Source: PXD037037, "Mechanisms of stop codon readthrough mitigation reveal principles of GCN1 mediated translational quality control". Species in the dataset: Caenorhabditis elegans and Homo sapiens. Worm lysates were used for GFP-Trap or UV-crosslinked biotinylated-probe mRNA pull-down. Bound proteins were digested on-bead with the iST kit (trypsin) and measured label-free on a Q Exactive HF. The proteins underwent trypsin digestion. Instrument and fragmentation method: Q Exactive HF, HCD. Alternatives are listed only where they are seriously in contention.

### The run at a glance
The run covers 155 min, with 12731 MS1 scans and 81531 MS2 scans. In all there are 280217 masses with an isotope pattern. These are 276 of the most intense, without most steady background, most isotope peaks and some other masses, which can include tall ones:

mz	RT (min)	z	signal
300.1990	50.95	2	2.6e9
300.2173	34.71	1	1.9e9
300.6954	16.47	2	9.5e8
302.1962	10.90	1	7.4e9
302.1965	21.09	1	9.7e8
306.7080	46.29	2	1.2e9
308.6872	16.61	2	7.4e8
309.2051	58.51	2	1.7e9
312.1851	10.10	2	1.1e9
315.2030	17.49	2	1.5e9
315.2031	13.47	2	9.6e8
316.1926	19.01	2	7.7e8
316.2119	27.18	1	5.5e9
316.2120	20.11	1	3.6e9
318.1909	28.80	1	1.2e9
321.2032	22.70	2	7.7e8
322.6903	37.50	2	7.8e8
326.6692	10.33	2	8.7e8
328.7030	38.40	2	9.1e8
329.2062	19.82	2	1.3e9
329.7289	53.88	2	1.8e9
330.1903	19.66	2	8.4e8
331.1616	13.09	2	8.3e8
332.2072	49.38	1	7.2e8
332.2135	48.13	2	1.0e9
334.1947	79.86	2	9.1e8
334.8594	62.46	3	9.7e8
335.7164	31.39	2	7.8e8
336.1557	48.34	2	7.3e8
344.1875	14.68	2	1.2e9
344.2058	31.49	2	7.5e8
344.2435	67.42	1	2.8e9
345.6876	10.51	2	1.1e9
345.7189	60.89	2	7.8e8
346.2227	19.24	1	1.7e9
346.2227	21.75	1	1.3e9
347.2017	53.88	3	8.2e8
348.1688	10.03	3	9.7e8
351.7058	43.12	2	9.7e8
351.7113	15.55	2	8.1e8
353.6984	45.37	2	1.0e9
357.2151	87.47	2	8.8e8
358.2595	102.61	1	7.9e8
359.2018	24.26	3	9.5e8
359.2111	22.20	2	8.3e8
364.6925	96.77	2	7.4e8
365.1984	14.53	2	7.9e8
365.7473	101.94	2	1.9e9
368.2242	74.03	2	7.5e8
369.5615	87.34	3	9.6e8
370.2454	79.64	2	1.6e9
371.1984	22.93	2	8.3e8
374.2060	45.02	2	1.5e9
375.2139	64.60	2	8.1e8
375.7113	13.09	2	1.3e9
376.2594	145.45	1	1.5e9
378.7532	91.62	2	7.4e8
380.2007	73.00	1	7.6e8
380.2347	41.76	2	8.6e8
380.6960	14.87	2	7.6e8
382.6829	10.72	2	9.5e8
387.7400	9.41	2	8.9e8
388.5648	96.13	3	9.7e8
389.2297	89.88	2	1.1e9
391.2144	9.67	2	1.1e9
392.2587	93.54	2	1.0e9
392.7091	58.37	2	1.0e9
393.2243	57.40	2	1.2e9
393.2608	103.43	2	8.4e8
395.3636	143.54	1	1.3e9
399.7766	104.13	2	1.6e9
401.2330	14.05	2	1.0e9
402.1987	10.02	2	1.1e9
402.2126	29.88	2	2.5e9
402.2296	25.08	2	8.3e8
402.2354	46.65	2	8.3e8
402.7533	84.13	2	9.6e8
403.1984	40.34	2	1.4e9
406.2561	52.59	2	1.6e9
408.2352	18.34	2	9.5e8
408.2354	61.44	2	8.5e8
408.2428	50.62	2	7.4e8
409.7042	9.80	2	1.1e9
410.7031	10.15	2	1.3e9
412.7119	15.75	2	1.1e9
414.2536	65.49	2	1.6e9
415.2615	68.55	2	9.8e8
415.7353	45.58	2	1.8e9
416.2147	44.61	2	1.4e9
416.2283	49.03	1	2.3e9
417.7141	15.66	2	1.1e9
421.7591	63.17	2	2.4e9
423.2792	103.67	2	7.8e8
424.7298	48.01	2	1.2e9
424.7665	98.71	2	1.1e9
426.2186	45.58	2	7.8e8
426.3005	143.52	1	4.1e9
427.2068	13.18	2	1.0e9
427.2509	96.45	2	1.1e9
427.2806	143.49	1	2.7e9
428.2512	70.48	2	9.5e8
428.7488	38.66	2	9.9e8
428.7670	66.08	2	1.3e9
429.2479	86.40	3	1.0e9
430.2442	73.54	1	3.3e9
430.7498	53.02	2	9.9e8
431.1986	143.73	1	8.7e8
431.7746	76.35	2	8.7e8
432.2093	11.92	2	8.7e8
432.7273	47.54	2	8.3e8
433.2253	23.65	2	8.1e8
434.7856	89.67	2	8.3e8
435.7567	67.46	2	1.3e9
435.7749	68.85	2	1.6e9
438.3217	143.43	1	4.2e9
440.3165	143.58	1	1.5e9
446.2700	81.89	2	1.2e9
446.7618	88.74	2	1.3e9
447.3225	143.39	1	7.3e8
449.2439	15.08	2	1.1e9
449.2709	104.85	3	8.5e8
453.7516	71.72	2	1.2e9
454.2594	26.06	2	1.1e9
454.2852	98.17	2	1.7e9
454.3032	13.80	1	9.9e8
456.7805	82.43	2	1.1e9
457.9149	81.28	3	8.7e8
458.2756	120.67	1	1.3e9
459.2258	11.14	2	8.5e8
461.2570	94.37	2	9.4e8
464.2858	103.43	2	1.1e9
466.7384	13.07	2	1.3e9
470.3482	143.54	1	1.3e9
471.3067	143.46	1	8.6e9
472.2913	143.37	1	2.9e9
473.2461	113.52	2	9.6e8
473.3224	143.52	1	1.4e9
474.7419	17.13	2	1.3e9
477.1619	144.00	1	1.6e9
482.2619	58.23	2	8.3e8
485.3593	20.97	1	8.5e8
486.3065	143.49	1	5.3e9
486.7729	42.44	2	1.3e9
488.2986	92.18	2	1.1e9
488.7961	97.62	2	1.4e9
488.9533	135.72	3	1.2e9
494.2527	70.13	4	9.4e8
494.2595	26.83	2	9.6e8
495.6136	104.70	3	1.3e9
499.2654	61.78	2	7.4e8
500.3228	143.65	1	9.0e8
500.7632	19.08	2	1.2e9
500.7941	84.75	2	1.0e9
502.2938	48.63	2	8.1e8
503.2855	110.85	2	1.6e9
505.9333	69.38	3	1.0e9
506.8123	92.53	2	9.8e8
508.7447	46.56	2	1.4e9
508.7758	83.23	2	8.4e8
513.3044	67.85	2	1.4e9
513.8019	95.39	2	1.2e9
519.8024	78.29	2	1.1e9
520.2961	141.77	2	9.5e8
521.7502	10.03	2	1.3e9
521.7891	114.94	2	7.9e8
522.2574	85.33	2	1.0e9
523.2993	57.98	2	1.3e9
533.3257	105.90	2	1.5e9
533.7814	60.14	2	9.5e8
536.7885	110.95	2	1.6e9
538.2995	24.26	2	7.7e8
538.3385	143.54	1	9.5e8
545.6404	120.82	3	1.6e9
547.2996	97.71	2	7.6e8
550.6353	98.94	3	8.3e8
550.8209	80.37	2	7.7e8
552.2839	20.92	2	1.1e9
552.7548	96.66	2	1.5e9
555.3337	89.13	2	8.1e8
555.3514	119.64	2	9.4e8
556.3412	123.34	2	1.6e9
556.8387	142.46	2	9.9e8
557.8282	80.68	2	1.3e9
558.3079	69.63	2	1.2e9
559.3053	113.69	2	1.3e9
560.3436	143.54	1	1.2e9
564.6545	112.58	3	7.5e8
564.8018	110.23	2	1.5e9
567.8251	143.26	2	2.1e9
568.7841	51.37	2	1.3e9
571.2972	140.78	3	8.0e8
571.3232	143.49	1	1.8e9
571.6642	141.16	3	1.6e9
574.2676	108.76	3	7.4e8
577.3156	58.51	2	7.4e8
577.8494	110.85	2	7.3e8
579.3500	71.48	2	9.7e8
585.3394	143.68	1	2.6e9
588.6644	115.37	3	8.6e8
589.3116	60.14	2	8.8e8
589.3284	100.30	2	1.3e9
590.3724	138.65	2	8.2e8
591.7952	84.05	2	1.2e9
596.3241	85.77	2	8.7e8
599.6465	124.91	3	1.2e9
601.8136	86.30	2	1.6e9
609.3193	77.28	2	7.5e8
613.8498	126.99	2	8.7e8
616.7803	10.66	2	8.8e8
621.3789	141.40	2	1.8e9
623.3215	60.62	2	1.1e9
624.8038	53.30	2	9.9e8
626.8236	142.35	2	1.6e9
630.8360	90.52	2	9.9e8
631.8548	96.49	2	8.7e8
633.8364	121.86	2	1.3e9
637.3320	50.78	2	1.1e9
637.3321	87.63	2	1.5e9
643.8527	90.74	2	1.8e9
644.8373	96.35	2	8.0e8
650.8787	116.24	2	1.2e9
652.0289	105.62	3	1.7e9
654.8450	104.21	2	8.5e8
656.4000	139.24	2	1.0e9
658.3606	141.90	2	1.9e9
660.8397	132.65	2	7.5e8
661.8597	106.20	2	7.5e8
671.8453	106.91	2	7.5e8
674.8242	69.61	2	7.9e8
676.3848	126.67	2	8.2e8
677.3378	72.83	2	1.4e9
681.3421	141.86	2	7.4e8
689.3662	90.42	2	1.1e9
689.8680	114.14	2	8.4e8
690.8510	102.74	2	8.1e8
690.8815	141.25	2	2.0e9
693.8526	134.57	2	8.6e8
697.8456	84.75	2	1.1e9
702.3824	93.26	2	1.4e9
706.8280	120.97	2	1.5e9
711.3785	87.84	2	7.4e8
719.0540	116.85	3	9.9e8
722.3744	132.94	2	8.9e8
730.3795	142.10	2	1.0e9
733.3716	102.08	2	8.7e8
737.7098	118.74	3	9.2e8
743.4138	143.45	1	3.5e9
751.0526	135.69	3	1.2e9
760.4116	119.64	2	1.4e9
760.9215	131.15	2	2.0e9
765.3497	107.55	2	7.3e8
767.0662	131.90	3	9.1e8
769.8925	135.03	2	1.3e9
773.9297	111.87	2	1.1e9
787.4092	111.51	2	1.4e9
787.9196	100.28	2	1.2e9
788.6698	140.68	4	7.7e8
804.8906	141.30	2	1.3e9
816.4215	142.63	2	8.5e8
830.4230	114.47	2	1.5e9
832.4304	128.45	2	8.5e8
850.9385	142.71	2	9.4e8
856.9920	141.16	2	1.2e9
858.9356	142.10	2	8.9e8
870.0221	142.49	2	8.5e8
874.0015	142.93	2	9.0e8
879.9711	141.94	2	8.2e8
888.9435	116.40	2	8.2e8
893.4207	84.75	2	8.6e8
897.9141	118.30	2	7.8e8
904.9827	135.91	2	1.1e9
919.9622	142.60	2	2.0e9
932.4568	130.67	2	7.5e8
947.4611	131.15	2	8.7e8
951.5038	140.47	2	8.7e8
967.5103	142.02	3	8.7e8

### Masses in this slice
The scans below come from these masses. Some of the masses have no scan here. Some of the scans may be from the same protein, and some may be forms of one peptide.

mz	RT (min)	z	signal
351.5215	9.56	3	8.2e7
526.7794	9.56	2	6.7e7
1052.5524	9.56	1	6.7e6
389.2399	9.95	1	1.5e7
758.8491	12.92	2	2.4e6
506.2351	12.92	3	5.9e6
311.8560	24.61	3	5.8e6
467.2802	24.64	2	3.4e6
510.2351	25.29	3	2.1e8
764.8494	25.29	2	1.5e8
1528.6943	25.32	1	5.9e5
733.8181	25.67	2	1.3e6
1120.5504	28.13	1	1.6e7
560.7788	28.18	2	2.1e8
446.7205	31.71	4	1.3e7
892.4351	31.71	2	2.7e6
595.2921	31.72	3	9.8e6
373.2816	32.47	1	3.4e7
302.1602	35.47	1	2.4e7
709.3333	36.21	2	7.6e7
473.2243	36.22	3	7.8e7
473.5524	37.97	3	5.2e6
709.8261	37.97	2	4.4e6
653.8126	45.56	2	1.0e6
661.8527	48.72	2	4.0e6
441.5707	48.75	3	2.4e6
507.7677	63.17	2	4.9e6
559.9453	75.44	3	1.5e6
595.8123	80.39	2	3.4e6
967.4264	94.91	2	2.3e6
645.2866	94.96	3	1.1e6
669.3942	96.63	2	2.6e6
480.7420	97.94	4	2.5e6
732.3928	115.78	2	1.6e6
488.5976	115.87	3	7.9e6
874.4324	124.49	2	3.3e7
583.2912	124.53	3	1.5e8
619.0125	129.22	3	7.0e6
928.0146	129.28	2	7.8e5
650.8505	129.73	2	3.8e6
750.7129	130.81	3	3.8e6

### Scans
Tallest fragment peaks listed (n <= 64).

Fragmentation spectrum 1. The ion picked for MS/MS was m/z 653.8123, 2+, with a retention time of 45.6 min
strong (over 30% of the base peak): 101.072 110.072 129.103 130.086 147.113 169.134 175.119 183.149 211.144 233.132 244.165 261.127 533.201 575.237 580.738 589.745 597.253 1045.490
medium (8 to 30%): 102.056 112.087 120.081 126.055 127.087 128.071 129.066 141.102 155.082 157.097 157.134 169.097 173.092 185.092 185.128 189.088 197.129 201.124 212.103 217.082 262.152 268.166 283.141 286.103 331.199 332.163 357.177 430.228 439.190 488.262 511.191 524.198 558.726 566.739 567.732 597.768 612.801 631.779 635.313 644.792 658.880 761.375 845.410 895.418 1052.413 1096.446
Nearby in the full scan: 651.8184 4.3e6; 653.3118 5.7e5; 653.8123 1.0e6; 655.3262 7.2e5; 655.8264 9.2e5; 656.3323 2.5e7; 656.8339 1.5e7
Candidates, best first:
1) M(+15.99)LAETHFESPK selected as M+1 99%
Protein: Eukaryotic translation initiation factor 2A (eif-2A, Q19052)
Peak labels: 102.06 [immonium E], 110.07 [immonium H], 120.08 [immonium F], 129.10 [y1-H2O], 130.09 [y1-NH3], 147.11 [y1], 197.13 [b2-CH4SO], 233.13 [a2], 244.17 [y2], 261.13 [b2], 268.17 [b3-CH4SO], 331.20 [y3], 332.16 [b3], 439.19 [internal-AETH], 635.31 [b6-CH4SO], 644.79 [precursor-NH3 2+], 845.41 [y7], 1045.49 [y9]

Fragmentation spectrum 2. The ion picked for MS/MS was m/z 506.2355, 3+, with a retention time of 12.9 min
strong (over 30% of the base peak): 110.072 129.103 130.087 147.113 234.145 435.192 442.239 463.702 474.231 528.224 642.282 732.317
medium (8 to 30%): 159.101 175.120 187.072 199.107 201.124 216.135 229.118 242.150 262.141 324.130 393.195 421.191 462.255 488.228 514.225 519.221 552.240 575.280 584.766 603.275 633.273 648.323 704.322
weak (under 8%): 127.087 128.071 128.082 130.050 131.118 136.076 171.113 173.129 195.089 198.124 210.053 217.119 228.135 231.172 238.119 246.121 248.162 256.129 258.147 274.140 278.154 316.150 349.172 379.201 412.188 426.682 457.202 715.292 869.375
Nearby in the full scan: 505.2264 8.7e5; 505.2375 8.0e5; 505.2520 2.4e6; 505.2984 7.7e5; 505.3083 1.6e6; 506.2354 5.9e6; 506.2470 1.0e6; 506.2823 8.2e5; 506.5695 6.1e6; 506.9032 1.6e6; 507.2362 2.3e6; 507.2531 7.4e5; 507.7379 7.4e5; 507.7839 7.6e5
Candidates, best first:
1) RTTDEEHGELDSK 99%
Protein: U3 small nucleolar RNA-associated protein 18 homolog (B0280.9, P42000)
Peak labels: 110.07 [immonium H], 129.10 [y1-H2O], 130.09 [y1-NH3], 147.11 [y1], 187.07 [internal-GE], 195.09 [internal-HG], 201.12 [internal-LD-CO], 216.14 [y2-H2O], 217.12 [y2-NH3], 229.12 [internal-LD], 234.15 [y2], 316.15 [y6-NH3 2+], 324.13 [internal-EHG], 349.17 [y3], 393.20 [y7 2+], 426.68 [b7-NH3 2+], 435.19 [b7 2+], 457.20 [b4-NH3], 462.26 [y4], 463.70 [b8 2+], 474.23 [b4], 519.22 [b9-H2O 2+], 528.22 [b9 2+], 575.28 [a5], 584.77 [b10 2+], 603.28 [b5], 633.27 [b11-H2O 2+], 642.28 [b11 2+], 648.32 [y6], 704.32 [a6], 715.29 [b6-NH3], 732.32 [b6], 869.38 [b7]

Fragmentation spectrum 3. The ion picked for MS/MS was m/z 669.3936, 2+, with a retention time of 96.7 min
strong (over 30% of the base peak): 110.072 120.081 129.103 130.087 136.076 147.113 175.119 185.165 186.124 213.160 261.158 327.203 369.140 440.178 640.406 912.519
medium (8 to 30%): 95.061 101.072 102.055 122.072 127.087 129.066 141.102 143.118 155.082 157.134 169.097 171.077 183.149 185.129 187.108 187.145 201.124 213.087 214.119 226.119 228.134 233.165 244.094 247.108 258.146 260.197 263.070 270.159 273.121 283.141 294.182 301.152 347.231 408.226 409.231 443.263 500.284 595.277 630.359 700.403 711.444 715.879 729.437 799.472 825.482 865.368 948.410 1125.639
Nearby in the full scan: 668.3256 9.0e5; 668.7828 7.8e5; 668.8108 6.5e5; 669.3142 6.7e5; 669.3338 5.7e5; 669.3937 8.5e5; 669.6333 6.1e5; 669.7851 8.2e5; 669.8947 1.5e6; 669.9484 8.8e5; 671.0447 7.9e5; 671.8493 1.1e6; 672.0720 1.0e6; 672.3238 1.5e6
Candidates, best first:
1) VINVSNAPPVSLK 99%
Protein: Alpha,alpha-trehalose-phosphate synthase [UDP-forming] 2 (tps-2, O45380)
Peak labels: 129.10 [y1-H2O], 130.09 [y1-NH3], 147.11 [y1], 185.17 [a2], 213.16 [b2], 260.20 [y2], 273.12 [internal-SNA], 283.14 [internal-NAP], 294.18 [internal-PPV], 301.15 [internal-NVS], 327.20 [b3], 347.23 [y3], 640.41 [y6], 711.44 [y7], 825.48 [y8], 912.52 [y9], 1125.64 [y11]

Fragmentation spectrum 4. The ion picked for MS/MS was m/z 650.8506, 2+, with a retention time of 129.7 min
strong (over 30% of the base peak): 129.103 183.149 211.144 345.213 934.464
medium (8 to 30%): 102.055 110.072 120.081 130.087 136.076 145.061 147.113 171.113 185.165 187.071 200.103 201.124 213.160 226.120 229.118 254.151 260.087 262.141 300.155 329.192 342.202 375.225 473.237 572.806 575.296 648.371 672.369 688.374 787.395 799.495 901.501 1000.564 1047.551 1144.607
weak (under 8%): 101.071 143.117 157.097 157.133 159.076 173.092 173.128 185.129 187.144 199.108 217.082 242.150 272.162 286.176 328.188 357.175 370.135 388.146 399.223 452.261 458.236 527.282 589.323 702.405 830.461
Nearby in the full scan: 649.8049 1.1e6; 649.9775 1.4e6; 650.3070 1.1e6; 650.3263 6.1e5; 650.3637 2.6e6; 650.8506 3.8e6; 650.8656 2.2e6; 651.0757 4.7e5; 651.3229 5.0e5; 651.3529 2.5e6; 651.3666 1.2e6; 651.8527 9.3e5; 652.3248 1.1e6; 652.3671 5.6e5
Candidates, best first:
1) GVPIFDTIEGPR 99%
Protein: Eukaryotic translation initiation factor 2A (eif-2A, Q19052)
Peak labels: 102.06 [immonium E], 120.08 [immonium F], 129.10 [a2], 157.10 [b2], 254.15 [b3], 329.19 [y3], 458.24 [y4], 473.24 [internal-PIFD], 572.81 [y10 2+], 672.37 [y6], 787.40 [y7], 934.46 [y8], 1047.55 [y9], 1144.61 [y10]
Further peaks fit a co-eluting peptide: ADIVAQIDVLDK (2+), giving 147.11 [y1], 187.07 [b2], 262.14 [y2], 300.16 [b3], 375.23 [y3], 399.22 [b4], 589.32 [y5], 702.41 [y6], 830.46 [y7], 901.50 [y8], 1000.56 [y9]

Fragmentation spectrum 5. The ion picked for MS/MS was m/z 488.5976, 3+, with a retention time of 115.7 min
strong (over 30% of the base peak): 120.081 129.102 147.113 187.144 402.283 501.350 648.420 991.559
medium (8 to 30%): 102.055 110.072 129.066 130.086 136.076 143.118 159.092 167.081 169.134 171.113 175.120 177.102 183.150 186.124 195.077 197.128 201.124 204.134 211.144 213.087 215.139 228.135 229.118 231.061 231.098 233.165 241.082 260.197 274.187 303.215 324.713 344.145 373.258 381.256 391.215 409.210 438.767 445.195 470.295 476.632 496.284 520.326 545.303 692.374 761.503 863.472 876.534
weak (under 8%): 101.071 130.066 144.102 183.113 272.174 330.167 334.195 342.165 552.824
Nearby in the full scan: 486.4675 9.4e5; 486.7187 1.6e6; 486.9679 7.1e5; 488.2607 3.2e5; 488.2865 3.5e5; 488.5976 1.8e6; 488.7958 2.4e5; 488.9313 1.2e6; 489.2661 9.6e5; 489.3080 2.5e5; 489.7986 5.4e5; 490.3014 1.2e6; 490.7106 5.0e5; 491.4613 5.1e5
Candidates, best first:
1) EETIDDLFVVRK 99%
Protein: Bms1-type G domain-containing protein (CELE_Y61A9LA.10, Q9N306)
Peak labels: 102.06 [a1], 120.08 [immonium F], 129.10 [y1-H2O], 130.09 [y1-NH3], 147.11 [y1], 187.14 [internal-TI-CO], 197.13 [internal-TI-H2O], 201.12 [internal-ID-CO], 215.14 [internal-TI], 229.12 [internal-ID], 231.06 [internal-DD], 231.10 [a2], 241.08 [b2-H2O], 303.22 [y2], 324.71 [y5 2+], 330.17 [internal-TID], 344.15 [internal-IDD], 381.26 [y6 2+], 402.28 [y3], 438.77 [y7 2+], 445.20 [internal-TIDD], 496.28 [y8 2+], 501.35 [y4], 552.82 [y9 2+], 648.42 [y5], 761.50 [y6], 876.53 [y7], 991.56 [y8]

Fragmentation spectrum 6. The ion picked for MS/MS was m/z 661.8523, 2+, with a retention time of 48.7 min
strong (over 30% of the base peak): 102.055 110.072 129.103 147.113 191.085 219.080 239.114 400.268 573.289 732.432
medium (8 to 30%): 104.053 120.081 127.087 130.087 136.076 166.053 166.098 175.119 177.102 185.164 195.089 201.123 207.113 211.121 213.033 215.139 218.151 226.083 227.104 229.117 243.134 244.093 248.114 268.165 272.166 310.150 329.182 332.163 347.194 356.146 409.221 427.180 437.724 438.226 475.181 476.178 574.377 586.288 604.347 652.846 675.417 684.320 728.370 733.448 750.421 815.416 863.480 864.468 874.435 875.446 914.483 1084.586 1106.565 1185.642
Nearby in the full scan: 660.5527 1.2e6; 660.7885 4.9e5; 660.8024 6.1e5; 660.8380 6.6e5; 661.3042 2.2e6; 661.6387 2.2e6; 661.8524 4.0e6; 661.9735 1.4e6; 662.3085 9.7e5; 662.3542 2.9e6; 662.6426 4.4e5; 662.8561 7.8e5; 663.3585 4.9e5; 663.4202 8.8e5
Candidates, best first:
1) HTAVVLEPEEAK 99%
Protein: Bms1-type G domain-containing protein (CELE_Y61A9LA.10, Q9N306)
Peak labels: 102.06 [immonium E], 110.07 [immonium H], 129.10 [y1-H2O], 130.09 [y1-NH3], 147.11 [y1], 201.12 [y2-NH3], 211.12 [a2], 218.15 [y2], 239.11 [b2], 310.15 [b3], 329.18 [y3-H2O], 347.19 [y3], 356.15 [internal-EPE], 409.22 [b4], 427.18 [internal-PEEA], 573.29 [y5], 652.85 [precursor-H2O 2+], 684.32 [y6-H2O], 750.42 [b7], 815.42 [y7], 914.48 [y8], 1084.59 [y10], 1185.64 [y11]

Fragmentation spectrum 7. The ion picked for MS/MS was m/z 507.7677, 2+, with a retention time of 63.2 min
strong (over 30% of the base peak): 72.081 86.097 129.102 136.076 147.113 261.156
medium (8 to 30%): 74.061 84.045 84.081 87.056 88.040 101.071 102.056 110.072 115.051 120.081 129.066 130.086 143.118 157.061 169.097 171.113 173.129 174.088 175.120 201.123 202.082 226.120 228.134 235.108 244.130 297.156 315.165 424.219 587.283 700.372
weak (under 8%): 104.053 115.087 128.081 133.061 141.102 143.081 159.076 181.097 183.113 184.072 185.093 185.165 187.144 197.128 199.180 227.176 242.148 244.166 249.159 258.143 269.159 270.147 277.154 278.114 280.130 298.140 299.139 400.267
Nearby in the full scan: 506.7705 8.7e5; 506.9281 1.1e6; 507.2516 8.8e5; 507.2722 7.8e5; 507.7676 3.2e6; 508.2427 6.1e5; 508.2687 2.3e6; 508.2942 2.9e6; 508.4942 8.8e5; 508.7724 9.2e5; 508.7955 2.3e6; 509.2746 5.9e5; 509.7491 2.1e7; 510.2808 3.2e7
Candidates, best first:
1) NSLLYYNK 99%
Protein: Sideroflexin-5 (sfxn-5, Q5FC79)
Peak labels: 84.08 [immonium K-NH3], 86.10 [immonium L/I], 87.06 [a1], 129.10 [y1-H2O], 130.09 [y1-NH3], 136.08 [immonium Y], 147.11 [y1], 173.13 [internal-SL-CO], 174.09 [a2], 183.11 [internal-SL-H2O], 184.07 [b2-H2O], 199.18 [internal-LL-CO], 201.12 [internal-SL], 202.08 [b2], 227.18 [internal-LL], 244.13 [y2-NH3], 249.16 [internal-LY-CO], 261.16 [y2], 277.15 [internal-LY], 278.11 [internal-YN], 297.16 [b3-H2O], 298.14 [b3-NH3], 315.17 [b3], 424.22 [y3], 587.28 [y4], 700.37 [y5]

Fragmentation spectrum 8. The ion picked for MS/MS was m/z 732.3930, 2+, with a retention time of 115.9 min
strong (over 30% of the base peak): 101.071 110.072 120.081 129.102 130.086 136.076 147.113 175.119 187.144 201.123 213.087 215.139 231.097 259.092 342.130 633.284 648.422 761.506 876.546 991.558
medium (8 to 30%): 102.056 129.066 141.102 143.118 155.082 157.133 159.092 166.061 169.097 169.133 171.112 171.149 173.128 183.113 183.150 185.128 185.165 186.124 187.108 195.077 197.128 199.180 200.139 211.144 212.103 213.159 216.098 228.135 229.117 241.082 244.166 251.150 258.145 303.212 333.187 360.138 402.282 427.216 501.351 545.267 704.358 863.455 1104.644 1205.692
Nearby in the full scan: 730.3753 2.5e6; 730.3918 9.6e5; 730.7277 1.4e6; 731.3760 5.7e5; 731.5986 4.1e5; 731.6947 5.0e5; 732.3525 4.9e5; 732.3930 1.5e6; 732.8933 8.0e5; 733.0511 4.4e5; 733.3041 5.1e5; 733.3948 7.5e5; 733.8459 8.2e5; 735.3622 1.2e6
The same neutral mass as scan 5, at another charge and at about the same time. The peaks in common include scan 5's y1, y2, y3, y4, y5, y6 and y8.
Candidates, best first:
1) EETIDDLFVVRK 99%
Protein: Bms1-type G domain-containing protein (CELE_Y61A9LA.10, Q9N306)
Peak labels: 102.06 [a1], 120.08 [immonium F], 129.10 [y1-H2O], 130.09 [y1-NH3], 147.11 [y1], 231.10 [a2], 241.08 [b2-H2O], 259.09 [b2], 303.21 [y2], 342.13 [b3-H2O], 360.14 [b3], 402.28 [y3], 501.35 [y4], 648.42 [y5], 761.51 [y6], 991.56 [y8], 1104.64 [y9], 1205.69 [y10]

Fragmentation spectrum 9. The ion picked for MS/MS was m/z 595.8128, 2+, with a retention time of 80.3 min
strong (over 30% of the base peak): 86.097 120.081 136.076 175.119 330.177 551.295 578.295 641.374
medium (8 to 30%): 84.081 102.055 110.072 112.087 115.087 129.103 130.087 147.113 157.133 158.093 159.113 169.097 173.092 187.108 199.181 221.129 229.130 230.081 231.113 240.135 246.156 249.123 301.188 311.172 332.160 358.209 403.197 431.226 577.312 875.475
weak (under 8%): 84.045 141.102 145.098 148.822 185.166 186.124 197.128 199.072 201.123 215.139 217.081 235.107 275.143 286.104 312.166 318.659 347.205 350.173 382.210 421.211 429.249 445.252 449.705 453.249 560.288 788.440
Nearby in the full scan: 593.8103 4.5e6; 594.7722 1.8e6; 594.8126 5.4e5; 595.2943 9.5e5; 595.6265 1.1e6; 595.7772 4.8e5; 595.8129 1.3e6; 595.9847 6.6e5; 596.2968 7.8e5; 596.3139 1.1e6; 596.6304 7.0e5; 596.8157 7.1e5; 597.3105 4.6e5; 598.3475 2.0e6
Candidates, best first:
1) VSESFPVVGNR 99%
Protein: Eukaryotic translation initiation factor 2A (eif-2A, Q19052)
Peak labels: 84.05 [immonium E-H2O], 102.06 [immonium E], 112.09 [immonium R-NH3], 120.08 [immonium F], 158.09 [y1-NH3], 159.11 [a2], 169.10 [b2-H2O], 175.12 [y1], 187.11 [b2], 332.16 [internal-SFP], 445.25 [y4], 641.37 [y6], 788.44 [y7], 875.48 [y8]

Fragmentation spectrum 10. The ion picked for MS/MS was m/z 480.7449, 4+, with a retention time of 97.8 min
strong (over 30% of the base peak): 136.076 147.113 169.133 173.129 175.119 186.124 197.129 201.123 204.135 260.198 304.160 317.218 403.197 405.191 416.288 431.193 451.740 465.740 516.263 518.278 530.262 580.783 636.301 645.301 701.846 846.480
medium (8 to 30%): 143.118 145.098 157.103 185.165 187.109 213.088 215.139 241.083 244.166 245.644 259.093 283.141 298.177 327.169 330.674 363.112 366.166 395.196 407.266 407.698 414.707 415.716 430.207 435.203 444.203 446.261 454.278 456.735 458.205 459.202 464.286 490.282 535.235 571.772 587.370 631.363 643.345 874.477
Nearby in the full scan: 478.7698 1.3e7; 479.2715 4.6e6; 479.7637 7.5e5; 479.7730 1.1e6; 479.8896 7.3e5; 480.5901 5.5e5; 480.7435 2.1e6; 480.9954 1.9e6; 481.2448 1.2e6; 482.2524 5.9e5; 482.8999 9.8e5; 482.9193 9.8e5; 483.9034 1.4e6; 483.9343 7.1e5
Candidates, best first:
1) RM(+15.99)TLLEEELERAEER 99%
Protein: Tropomyosin isoforms a/b/d/f (lev-11, Q22866)
Peak labels: 175.12 [y1], 304.16 [y2], 330.67 [y5 2+], 395.20 [y6 2+], 405.19 [b3], 451.74 [y7 2+], 454.28 [b4-CH4SO], 490.28 [a4], 516.26 [y8 2+], 518.28 [b4], 571.77 [y9-H2O 2+], 580.78 [y9 2+], 631.36 [b5], 636.30 [y10-H2O 2+], 645.30 [y10 2+], 701.85 [y11 2+]

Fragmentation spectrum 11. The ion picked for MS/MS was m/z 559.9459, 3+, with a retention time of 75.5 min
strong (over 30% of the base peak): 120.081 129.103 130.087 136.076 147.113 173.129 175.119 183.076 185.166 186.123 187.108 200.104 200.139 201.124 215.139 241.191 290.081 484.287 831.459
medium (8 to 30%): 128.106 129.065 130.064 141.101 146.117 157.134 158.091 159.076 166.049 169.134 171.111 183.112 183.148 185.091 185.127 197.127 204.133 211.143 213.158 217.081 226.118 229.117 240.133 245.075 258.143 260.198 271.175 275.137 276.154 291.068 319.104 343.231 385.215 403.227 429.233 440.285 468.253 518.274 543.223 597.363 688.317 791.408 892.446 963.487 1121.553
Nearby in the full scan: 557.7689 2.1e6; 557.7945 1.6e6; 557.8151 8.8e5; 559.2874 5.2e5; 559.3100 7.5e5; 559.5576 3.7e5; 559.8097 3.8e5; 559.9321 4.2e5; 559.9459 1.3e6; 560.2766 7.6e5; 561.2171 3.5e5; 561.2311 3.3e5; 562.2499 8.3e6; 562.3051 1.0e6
Candidates, best first:
1) AQEDLSAATSK(+58.01)LEEK 75%
Protein: Tropomyosin isoforms a/b/d/f (lev-11, Q22866), if the peptide is right
Peak labels: 129.10 [y1-H2O], 130.06 [y2-NH3 2+], 130.09 [y1-NH3], 147.11 [y1], 183.08 [b2-NH3], 200.10 [b2], 258.14 [y2-H2O], 276.15 [y2], 518.27 [y4], 791.41 [y6], 892.45 [y7], 963.49 [y8], 1121.55 [y10]

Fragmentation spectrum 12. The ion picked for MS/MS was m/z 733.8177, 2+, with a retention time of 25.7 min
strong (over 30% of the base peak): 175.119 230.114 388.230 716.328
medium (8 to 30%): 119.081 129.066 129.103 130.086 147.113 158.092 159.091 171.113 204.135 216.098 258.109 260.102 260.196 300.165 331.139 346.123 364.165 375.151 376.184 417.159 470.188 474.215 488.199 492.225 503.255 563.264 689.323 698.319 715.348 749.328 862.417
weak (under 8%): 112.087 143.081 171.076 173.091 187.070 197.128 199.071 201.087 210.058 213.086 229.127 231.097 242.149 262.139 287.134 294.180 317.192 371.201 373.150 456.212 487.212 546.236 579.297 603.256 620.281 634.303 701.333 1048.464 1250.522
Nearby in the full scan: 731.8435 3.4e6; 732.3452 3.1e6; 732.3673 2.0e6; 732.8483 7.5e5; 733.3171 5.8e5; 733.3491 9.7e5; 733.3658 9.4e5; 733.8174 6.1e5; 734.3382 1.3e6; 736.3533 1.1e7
Candidates, best first:
1) TNSDGEIEQGAC(+57.02)GK selected as M+1 99%
Protein: Uncharacterized protein F42H10.2 (F42H10.2, P34415)
Peak labels: 129.10 [y1-H2O], 130.09 [y1-NH3], 147.11 [y1], 199.07 [b2-NH3], 204.14 [y2], 216.10 [b2], 364.17 [y3], 492.23 [y5], 603.26 [y6-NH3], 620.28 [y6], 749.33 [y7], 862.42 [y8], 1048.46 [y10], 1250.52 [y12]

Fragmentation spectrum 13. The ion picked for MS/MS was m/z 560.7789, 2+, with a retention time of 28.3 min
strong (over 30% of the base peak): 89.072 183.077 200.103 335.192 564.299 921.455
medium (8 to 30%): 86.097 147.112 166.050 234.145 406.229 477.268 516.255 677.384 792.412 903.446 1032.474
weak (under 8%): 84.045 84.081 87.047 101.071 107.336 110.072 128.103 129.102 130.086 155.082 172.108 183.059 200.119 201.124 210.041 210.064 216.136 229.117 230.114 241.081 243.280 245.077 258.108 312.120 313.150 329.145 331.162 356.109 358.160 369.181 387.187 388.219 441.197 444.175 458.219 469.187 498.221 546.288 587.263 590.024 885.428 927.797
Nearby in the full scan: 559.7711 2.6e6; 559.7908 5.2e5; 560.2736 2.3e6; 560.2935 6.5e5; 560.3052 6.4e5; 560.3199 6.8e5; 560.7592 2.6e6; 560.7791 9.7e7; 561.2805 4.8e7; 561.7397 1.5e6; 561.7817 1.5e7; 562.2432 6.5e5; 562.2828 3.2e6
Candidates, best first:
1) AQEDLSAATSK 99%
Protein: Tropomyosin isoforms a/b/d/f (lev-11, Q22866)
Peak labels: 84.05 [immonium E-H2O], 84.08 [immonium K-NH3], 86.10 [immonium L/I], 101.07 [immonium Q], 129.10 [y1-H2O], 130.09 [y1-NH3], 147.11 [y1], 172.11 [a2], 183.08 [b2-NH3], 200.10 [b2], 201.12 [internal-LS], 216.14 [y2-H2O], 229.12 [internal-DL], 230.11 [internal-SAA], 234.15 [y2], 245.08 [internal-ED], 258.11 [internal-QE], 312.12 [b3-NH3], 329.15 [b3], 331.16 [internal-SAAT], 335.19 [y3], 358.16 [internal-EDL], 387.19 [internal-DLSA], 388.22 [y4-H2O], 406.23 [y4], 444.18 [b4], 477.27 [y5], 516.26 [y10-H2O 2+], 546.29 [y6-H2O], 564.30 [y6], 677.38 [y7], 792.41 [y8], 903.45 [y9-H2O], 921.46 [y9]

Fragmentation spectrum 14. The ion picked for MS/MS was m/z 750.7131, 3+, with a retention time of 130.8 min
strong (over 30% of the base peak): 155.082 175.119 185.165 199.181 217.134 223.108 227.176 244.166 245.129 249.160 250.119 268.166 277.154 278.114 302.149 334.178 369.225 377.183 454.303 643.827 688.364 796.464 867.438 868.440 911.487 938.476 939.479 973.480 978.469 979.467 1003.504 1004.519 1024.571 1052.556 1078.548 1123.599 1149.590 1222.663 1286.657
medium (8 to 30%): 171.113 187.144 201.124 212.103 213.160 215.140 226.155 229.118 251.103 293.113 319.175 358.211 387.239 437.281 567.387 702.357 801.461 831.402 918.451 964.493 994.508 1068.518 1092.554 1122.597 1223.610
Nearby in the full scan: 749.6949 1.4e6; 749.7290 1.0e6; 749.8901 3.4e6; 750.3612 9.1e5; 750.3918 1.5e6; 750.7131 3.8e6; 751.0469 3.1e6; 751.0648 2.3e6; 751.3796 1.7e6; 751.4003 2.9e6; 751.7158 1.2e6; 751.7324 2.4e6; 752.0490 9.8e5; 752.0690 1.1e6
Candidates, best first:
1) FPGLASDYIHANYLGTATNPK 99%
Protein: Protein-tyrosine phosphatase (CELE_F47B3.1, O01555)
Peak labels: 217.13 [a2], 226.16 [y2-H2O], 244.17 [y2], 245.13 [b2], 268.17 [internal-PGL], 302.15 [b3], 334.18 [internal-YLG], 358.21 [y3], 643.83 [y12 2+], 688.36 [y7], 801.46 [y8], 918.45 [y17 2+], 964.49 [b9], 994.51 [y19-H2O 2+], 1003.50 [y19 2+], 1078.55 [y10], 1149.59 [y11], 1286.66 [y12]
Further peaks fit a co-eluting peptide: NYVALAPGEYFVR (2+), giving 175.12 [y1], 278.11 [b2], 377.18 [b3], 867.44 [y7], 938.48 [y8], 1122.60 [y10]

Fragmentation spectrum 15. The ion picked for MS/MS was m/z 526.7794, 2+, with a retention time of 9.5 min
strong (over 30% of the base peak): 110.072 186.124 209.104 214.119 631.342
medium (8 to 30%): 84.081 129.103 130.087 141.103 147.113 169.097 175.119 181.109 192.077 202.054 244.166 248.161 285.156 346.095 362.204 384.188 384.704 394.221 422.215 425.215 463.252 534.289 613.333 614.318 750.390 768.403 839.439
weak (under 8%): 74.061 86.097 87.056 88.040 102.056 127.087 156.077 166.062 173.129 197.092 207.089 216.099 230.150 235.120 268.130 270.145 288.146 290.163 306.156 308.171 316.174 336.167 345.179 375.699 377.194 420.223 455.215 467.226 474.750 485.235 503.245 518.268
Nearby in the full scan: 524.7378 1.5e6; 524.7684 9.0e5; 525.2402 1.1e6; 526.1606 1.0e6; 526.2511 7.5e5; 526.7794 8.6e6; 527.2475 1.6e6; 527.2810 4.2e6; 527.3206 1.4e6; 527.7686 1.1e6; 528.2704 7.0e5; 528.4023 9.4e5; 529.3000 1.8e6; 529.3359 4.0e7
Candidates, best first:
1) NVAHPATNTK 99%
Peak labels: 74.06 [immonium T], 84.08 [immonium K-NH3], 87.06 [a1], 110.07 [immonium H], 129.10 [y1-H2O], 130.09 [y1-NH3], 141.10 [internal-PA-CO], 147.11 [y1], 169.10 [internal-PA], 181.11 [internal-AH-CO], 186.12 [a2], 197.09 [b2-NH3], 209.10 [internal-AH], 214.12 [b2], 216.10 [internal-TN], 230.15 [y2-H2O], 235.12 [internal-HP], 248.16 [y2], 268.13 [b3-NH3], 270.15 [internal-PAT], 285.16 [b3], 306.16 [internal-AHP], 308.17 [internal-VAH], 316.17 [y6 2+], 345.18 [y3-NH3], 362.20 [y3], 375.70 [y7-H2O 2+], 377.19 [internal-AHPA], 384.19 [internal-PATN], 384.70 [y7 2+], 394.22 [a4], 420.22 [y8 2+], 422.22 [b4], 463.25 [y4], 485.24 [internal-PATNT], 518.27 [precursor-NH3 2+], 534.29 [y5], 613.33 [y6-H2O], 614.32 [y6-NH3], 631.34 [y6], 750.39 [y7-H2O], 768.40 [y7], 839.44 [y8]

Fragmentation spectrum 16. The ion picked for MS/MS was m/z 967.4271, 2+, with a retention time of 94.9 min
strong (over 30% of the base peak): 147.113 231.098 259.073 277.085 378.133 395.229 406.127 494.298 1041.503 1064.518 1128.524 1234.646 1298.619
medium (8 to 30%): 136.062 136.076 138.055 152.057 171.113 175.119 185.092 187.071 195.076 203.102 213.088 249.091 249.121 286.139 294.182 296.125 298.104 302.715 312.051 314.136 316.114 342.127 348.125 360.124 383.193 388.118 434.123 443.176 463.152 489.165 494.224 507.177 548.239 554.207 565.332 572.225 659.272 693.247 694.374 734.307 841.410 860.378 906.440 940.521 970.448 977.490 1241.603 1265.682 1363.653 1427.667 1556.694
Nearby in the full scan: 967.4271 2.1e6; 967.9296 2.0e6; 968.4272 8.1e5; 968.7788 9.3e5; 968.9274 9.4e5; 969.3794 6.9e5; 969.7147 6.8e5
Candidates, best first:
1) TEM(+15.99)EEGLSAEM(+15.99)EAVTFK 99%
Protein: MIF4G domain-containing protein (ifg-1, A0A486WX07)
Peak labels: 147.11 [y1], 171.11 [internal-GL], 187.07 [internal-EG], 203.10 [a2], 213.09 [b2-H2O], 231.10 [b2], 249.09 [internal-EM(+15.99)-CO], 249.12 [internal-TF], 259.07 [internal-EM(+15.99)-H2O], 277.09 [internal-EM(+15.99)], 294.18 [y2], 298.10 [internal-EEG-H2O], 314.14 [b3-CH4SO], 316.11 [internal-EEG], 348.13 [internal-AEM(+15.99)], 360.12 [b3-H2O], 378.13 [b3], 388.12 [internal-EM(+15.99)E-H2O], 395.23 [y3], 406.13 [internal-EM(+15.99)E], 443.18 [b4-CH4SO], 463.15 [internal-M(+15.99)EEG], 489.17 [b4-H2O], 494.30 [y4], 507.18 [b4], 565.33 [y5], 693.25 [b6], 694.37 [y6], 841.41 [y7], 970.45 [y8], 977.49 [y9-CH4SO], 1041.50 [y9], 1064.52 [y10-CH4SO], 1128.52 [y10], 1241.60 [y11], 1298.62 [y12], 1427.67 [y13], 1556.69 [y14]

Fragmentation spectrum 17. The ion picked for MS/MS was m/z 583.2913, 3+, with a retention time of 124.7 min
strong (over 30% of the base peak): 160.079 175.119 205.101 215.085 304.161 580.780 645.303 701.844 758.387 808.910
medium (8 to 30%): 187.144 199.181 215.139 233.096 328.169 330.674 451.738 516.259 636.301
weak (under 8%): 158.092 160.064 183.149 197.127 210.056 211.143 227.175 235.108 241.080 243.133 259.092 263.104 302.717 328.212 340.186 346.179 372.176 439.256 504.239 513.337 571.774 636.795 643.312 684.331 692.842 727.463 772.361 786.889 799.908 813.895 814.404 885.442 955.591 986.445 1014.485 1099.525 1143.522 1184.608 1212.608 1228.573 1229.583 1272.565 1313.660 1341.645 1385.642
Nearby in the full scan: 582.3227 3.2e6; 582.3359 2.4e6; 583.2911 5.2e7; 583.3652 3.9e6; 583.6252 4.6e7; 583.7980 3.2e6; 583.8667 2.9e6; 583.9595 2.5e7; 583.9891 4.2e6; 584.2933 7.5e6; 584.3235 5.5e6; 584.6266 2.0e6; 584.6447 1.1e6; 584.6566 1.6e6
Against scan 10, this peptide measures about 172.10 Da lighter. The peaks in common include that scan's y1, y2, y5 2+, y7 2+, y8 2+, y9 2+, y10 2+ and y11 2+. Moved by the same mass: that scan's b3 to 233.10 (b2 here), b4 to 346.18 (b3 here).
Candidates, best first:
1) MTLLEEELERAEER 99%
Protein: Tropomyosin isoforms a/b/d/f (lev-11, Q22866)
Peak labels: 158.09 [y1-NH3], 175.12 [y1], 187.14 [internal-TL-CO], 197.13 [internal-TL-H2O], 199.18 [internal-LL-CO], 205.10 [a2], 215.09 [b2-H2O], 215.14 [internal-TL], 227.18 [internal-LL], 233.10 [b2], 241.08 [internal-EE-H2O], 243.13 [internal-LE], 259.09 [internal-EE], 304.16 [y2], 328.17 [b3-H2O], 330.67 [y5 2+], 346.18 [b3], 372.18 [internal-LEE], 451.74 [y7 2+], 504.24 [y4], 516.26 [y8 2+], 571.77 [y9-H2O 2+], 580.78 [y9 2+], 636.30 [y10-H2O 2+], 643.31 [y5-NH3], 645.30 [y10 2+], 692.84 [y11-H2O 2+], 701.84 [y11 2+], 758.39 [y12 2+], 772.36 [y6-NH3], 799.91 [y13-H2O 2+], 808.91 [y13 2+], 885.44 [y7-NH3], 1014.49 [y8-NH3], 1143.52 [y9-NH3], 1272.57 [y10-NH3], 1385.64 [y11-NH3]

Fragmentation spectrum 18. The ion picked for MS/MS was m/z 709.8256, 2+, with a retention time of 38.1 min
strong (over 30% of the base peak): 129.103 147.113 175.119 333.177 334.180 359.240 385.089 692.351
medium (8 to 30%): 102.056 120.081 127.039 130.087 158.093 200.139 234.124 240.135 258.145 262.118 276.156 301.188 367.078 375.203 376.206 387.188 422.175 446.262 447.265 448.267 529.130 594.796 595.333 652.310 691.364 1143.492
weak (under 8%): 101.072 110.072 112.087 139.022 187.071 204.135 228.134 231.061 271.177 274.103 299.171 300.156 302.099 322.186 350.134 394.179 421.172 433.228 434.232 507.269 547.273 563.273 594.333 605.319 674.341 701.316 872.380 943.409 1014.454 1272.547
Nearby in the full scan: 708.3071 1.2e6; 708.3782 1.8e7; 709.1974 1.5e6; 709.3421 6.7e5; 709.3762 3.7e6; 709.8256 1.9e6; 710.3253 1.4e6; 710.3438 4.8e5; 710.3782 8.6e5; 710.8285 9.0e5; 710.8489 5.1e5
Candidates, best first:
1) DN(+0.98)ALDRADAAEEK 99%
Protein: Tropomyosin isoforms a/b/d/f (lev-11, Q22866)
Peak labels: 102.06 [immonium E], 112.09 [immonium R-NH3], 129.10 [y1-H2O], 130.09 [y1-NH3], 147.11 [y1], 231.06 [b2], 258.15 [y2-H2O], 274.10 [a3], 276.16 [y2], 300.16 [internal-N(+0.98)AL], 302.10 [b3], 387.19 [y3-H2O], 547.27 [y5], 594.80 [y11 2+], 652.31 [y12 2+], 701.32 [precursor-NH3 2+], 872.38 [b8], 943.41 [b9], 1014.45 [b10], 1143.49 [b11]

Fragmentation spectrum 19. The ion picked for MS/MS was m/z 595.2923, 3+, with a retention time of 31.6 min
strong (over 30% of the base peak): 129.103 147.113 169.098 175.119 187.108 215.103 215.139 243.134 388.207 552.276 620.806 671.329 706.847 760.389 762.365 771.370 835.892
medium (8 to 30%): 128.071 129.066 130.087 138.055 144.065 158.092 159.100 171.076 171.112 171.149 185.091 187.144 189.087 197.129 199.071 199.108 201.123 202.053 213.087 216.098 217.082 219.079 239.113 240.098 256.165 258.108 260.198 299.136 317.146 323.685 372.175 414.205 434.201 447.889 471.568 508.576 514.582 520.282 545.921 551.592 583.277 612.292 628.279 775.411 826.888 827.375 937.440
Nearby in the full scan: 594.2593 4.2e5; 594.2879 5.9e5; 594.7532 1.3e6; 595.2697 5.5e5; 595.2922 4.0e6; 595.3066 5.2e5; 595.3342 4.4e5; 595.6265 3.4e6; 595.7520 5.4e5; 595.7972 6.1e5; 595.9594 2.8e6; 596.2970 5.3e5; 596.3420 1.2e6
Candidates, best first:
1) LEEATHNVDESERVR 99%
Protein: Tropomyosin isoforms a/b/d/f (lev-11, Q22866)
Peak labels: 158.09 [y1-NH3], 175.12 [y1], 187.11 [internal-VD-CO], 189.09 [internal-ES-CO], 199.07 [internal-ES-H2O], 215.10 [internal-VD], 215.14 [a2], 217.08 [internal-ES], 239.11 [internal-TH], 243.13 [b2], 323.69 [y5 2+], 372.18 [b3], 388.21 [y6 2+], 471.57 [y12 3+], 514.58 [y13 3+], 552.28 [y9 2+], 612.29 [y10-NH3 2+], 620.81 [y10 2+], 671.33 [y11 2+], 706.85 [y12 2+], 762.37 [y13-H2O 2+], 771.37 [y13 2+], 775.41 [y6], 826.89 [y14-H2O 2+], 827.38 [y14-NH3 2+], 835.89 [y14 2+]

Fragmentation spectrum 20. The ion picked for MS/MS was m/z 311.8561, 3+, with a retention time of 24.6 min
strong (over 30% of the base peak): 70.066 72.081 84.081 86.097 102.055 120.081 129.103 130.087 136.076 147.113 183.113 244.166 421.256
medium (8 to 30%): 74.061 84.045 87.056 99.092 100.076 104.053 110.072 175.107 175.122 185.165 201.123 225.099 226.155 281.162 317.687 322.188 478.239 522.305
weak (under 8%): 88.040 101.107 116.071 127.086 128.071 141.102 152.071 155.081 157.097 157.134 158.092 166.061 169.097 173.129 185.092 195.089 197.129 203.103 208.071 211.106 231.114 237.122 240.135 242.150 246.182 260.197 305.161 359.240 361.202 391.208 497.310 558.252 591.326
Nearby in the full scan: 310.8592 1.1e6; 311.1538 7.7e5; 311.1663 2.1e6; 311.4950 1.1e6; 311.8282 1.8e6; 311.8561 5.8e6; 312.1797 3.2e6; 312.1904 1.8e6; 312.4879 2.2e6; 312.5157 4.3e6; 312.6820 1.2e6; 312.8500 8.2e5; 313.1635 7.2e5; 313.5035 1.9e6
Candidates, best first:
1) VLSHGPVPK 99%
Protein: Bifunctional lysine-specific demethylase and histidyl-hydroxylase NO66 (jmjc-1, O01658)
Peak labels: 70.07 [immonium P], 72.08 [immonium V], 74.06 [y1 2+], 84.08 [immonium K-NH3], 86.10 [immonium L/I], 101.11 [immonium K], 110.07 [immonium H], 127.09 [internal-GP-CO], 129.10 [y1-H2O], 130.09 [y1-NH3], 147.11 [y1], 155.08 [internal-GP], 173.13 [internal-LS-CO], 183.11 [internal-LS-H2O], 185.17 [a2], 195.09 [internal-HG], 197.13 [internal-PV], 201.12 [internal-LS], 225.10 [internal-SH], 226.16 [y2-H2O], 244.17 [y2], 317.69 [y6 2+], 361.20 [y7 2+], 391.21 [internal-HGPV], 497.31 [y5], 591.33 [b6]

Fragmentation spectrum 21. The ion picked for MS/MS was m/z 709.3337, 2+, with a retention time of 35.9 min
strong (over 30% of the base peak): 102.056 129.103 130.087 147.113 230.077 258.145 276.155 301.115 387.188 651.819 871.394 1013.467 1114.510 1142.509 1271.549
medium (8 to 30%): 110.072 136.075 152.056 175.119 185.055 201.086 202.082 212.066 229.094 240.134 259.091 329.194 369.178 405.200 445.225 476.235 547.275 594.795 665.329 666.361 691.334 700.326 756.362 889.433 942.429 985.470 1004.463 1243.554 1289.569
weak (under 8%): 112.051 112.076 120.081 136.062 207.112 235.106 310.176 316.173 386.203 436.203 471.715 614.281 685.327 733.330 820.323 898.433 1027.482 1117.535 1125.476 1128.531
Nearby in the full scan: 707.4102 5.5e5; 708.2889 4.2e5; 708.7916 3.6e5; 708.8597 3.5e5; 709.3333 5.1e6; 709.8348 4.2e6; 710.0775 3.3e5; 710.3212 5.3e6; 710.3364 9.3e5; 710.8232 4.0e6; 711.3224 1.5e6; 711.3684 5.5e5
Relative to scan 18, the neutral mass is about 0.98 Da lighter. Shared peaks include scan 18's y1, y2, y5 and y11 2+. Shifted by that mass: that scan's b2 to 230.08, b3 to 301.12, b8 to 871.39, b9 to 942.43, b10 to 1013.47.
Candidates, best first:
1) DNALDRADAAEEK 99%
Protein: Tropomyosin isoforms a/b/d/f (lev-11, Q22866)
Peak labels: 102.06 [immonium E], 129.10 [y1-H2O], 130.09 [y1-NH3], 147.11 [y1], 201.09 [internal-AE], 202.08 [a2], 212.07 [b2-H2O], 230.08 [b2], 258.15 [y2-H2O], 259.09 [internal-EE], 276.16 [y2], 301.12 [b3], 387.19 [y3-H2O], 405.20 [y3], 436.20 [b8 2+], 445.23 [y8 2+], 471.72 [b9 2+], 476.24 [y4], 547.28 [y5], 594.80 [y11 2+], 651.82 [y12 2+], 685.33 [b6], 700.33 [precursor-H2O 2+], 733.33 [y7], 756.36 [b7], 871.39 [b8], 889.43 [y8], 942.43 [b9], 985.47 [a10], 1004.46 [y9], 1013.47 [b10], 1114.51 [a11], 1117.54 [y10], 1125.48 [b11-NH3], 1142.51 [b11], 1243.55 [a12], 1271.55 [b12]

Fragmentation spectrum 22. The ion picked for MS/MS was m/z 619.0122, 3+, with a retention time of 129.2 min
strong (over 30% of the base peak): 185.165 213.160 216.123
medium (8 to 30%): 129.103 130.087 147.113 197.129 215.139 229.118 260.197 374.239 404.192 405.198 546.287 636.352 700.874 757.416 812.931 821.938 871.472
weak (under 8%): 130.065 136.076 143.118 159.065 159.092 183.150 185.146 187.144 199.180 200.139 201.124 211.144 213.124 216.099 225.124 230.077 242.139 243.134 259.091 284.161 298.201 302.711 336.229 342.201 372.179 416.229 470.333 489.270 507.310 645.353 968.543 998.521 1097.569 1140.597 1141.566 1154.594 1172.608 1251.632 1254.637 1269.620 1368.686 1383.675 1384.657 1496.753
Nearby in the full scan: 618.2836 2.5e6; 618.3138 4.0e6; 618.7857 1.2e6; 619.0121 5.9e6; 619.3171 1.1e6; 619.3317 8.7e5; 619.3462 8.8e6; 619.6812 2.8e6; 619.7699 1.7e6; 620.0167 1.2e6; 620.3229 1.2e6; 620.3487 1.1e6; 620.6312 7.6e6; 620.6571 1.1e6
Candidates, best first:
1) IVELEEELRVVGN(+0.98)NLK 85%
2) IVELEEELRVVGNN(+0.98)LK 15%
Localization is not certain.
Protein: Tropomyosin isoforms a/b/d/f (lev-11, Q22866)
Peak labels, taking the likeliest candidate: 129.10 [y1-H2O], 130.09 [y1-NH3], 147.11 [y1], 185.17 [a2], 201.12 [internal-VE-CO], 213.16 [b2], 215.14 [internal-EL-CO], 225.12 [internal-EL-H2O], 229.12 [internal-VE], 230.08 [internal-N(+0.98)N], 243.13 [internal-EL], 259.09 [internal-EE], 260.20 [y2], 342.20 [b3], 372.18 [internal-ELE], 374.24 [y3], 489.27 [y4], 507.31 [y9 2+], 546.29 [y5], 636.35 [y11 2+], 645.35 [y6], 700.87 [y12 2+], 757.42 [y13 2+], 812.93 [y14-H2O 2+], 821.94 [y14 2+], 871.47 [y15 2+]

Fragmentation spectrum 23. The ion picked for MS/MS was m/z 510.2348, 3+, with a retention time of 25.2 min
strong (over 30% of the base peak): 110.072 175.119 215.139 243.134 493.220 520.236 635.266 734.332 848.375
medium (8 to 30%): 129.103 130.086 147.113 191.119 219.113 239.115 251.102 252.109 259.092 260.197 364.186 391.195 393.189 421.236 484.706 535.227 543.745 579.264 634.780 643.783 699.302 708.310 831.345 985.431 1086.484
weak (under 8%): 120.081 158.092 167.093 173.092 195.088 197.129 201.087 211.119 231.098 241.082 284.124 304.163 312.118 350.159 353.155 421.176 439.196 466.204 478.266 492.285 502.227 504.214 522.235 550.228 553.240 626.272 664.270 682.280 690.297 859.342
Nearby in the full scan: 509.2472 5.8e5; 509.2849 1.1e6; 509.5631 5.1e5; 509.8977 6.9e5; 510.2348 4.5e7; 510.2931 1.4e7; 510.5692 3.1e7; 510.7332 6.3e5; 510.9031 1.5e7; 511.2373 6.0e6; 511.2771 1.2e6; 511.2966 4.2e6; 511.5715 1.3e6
Against scan 19, the neutral mass is about 255.17 Da lighter. Shared peaks include that scan's b2 and y1. Moved by the same mass, divided by the ion's charge: that scan's y6 to 520.24 (y4 here), y10 2+ to 493.22 (y8 2+ here), y11 2+ to 543.75 (y9 2+ here), y12 2+ to 579.26 (y10 2+ here), y13 2+ to 643.78 (y11 2+ here).
Candidates, best first:
1) LEEATHNVDESER 99%
Protein: Tropomyosin isoforms a/b/d/f (lev-11, Q22866)
Peak labels: 110.07 [immonium H], 158.09 [y1-NH3], 173.09 [internal-AT], 175.12 [y1], 201.09 [internal-EA], 211.12 [internal-TH-CO], 215.14 [a2], 231.10 [internal-EE-CO], 239.12 [internal-TH], 241.08 [internal-EE-H2O], 243.13 [b2], 252.11 [y4-NH3 2+], 259.09 [internal-EE], 304.16 [y2], 353.16 [internal-THN], 391.20 [y3], 439.20 [internal-EATH], 466.20 [internal-HNVD], 484.71 [y8-NH3 2+], 493.22 [y8 2+], 502.23 [y4-H2O], 520.24 [y4], 535.23 [y9-NH3 2+], 543.75 [y9 2+], 579.26 [y10 2+], 634.78 [y11-H2O 2+], 635.27 [y5], 643.78 [y11 2+], 699.30 [y12-H2O 2+], 708.31 [y12 2+], 734.33 [y6], 831.35 [y7-NH3], 848.38 [y7], 985.43 [y8], 1086.48 [y9]

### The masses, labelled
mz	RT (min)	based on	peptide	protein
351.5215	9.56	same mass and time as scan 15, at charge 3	NVAHPATNTK	-
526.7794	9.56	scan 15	NVAHPATNTK	-
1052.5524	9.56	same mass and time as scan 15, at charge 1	NVAHPATNTK	-
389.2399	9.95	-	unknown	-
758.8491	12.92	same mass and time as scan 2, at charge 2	RTTDEEHGELDSK	B0280.9
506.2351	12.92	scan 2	RTTDEEHGELDSK	B0280.9
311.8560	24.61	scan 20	VLSHGPVPK	jmjc-1
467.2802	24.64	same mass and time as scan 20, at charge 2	VLSHGPVPK	jmjc-1
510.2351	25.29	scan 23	LEEATHNVDESER	lev-11
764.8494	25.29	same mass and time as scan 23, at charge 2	LEEATHNVDESER	lev-11
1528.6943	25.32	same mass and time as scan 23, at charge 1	LEEATHNVDESER	lev-11
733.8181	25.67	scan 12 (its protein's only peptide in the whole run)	TNSDGEIEQGAC(+57.02)GK selected as M+1	F42H10.2 (rests on one peptide)
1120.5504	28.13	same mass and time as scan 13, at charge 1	AQEDLSAATSK	lev-11
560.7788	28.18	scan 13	AQEDLSAATSK	lev-11
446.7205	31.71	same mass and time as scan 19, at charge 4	LEEATHNVDESERVR	lev-11
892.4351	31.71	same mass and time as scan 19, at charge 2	LEEATHNVDESERVR	lev-11
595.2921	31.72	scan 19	LEEATHNVDESERVR	lev-11
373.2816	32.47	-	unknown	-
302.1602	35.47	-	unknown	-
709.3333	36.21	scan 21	DNALDRADAAEEK	lev-11
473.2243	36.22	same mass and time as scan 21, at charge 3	DNALDRADAAEEK	lev-11
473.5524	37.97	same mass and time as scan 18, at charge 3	DN(+0.98)ALDRADAAEEK	lev-11
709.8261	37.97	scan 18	DN(+0.98)ALDRADAAEEK	lev-11
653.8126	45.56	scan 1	M(+15.99)LAETHFESPK selected as M+1	eif-2A
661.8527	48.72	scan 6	HTAVVLEPEEAK	Bms1-type G domain-containing protein (Q9N306)
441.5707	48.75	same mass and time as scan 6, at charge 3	HTAVVLEPEEAK	Bms1-type G domain-containing protein (Q9N306)
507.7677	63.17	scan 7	NSLLYYNK	sfxn-5
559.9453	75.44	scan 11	AQEDLSAATSK(+58.01)LEEK (uncertain)	lev-11, if the peptide is right
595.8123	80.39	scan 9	VSESFPVVGNR	eif-2A
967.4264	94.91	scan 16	TEM(+15.99)EEGLSAEM(+15.99)EAVTFK	ifg-1
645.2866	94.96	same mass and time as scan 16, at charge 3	TEM(+15.99)EEGLSAEM(+15.99)EAVTFK	ifg-1
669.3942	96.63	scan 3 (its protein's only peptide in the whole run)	VINVSNAPPVSLK	tps-2 (rests on one peptide)
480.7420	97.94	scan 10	RM(+15.99)TLLEEELERAEER	lev-11
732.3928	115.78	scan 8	EETIDDLFVVRK	Bms1-type G domain-containing protein (Q9N306)
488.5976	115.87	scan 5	EETIDDLFVVRK	Bms1-type G domain-containing protein (Q9N306)
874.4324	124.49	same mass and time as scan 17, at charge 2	MTLLEEELERAEER	lev-11
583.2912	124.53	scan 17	MTLLEEELERAEER	lev-11
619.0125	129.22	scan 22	IVELEEELRVVGN(+0.98)NLK (site uncertain)	lev-11
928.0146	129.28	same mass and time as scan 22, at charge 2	IVELEEELRVVGN(+0.98)NLK (site uncertain)	lev-11
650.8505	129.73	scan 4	GVPIFDTIEGPR	eif-2A
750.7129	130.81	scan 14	FPGLASDYIHANYLGTATNPK	Protein-tyrosine phosphatase (O01555)

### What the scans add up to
- Scans 1, 4 and 9: 3 peptides of Eukaryotic translation initiation factor 2A (eif-2A, Q19052). These scans cover residues 208-218, 309-320 and 400-410 of its 570 residues.
- Scans 5, 6 and 8: 2 peptides of Bms1-type G domain-containing protein (CELE_Y61A9LA.10, Q9N306). These scans cover residues 484-495 and 969-980 of its 1055 residues.
- Scans 10, 13, 17, 18, 19, 21, 22 and 23: 7 peptides of Tropomyosin isoforms a/b/d/f (lev-11, Q22866). These scans cover residues 16-28, 60-70, 91-105, 113-127 and 190-205 of its 284 residues. Scan 11 may belong here too.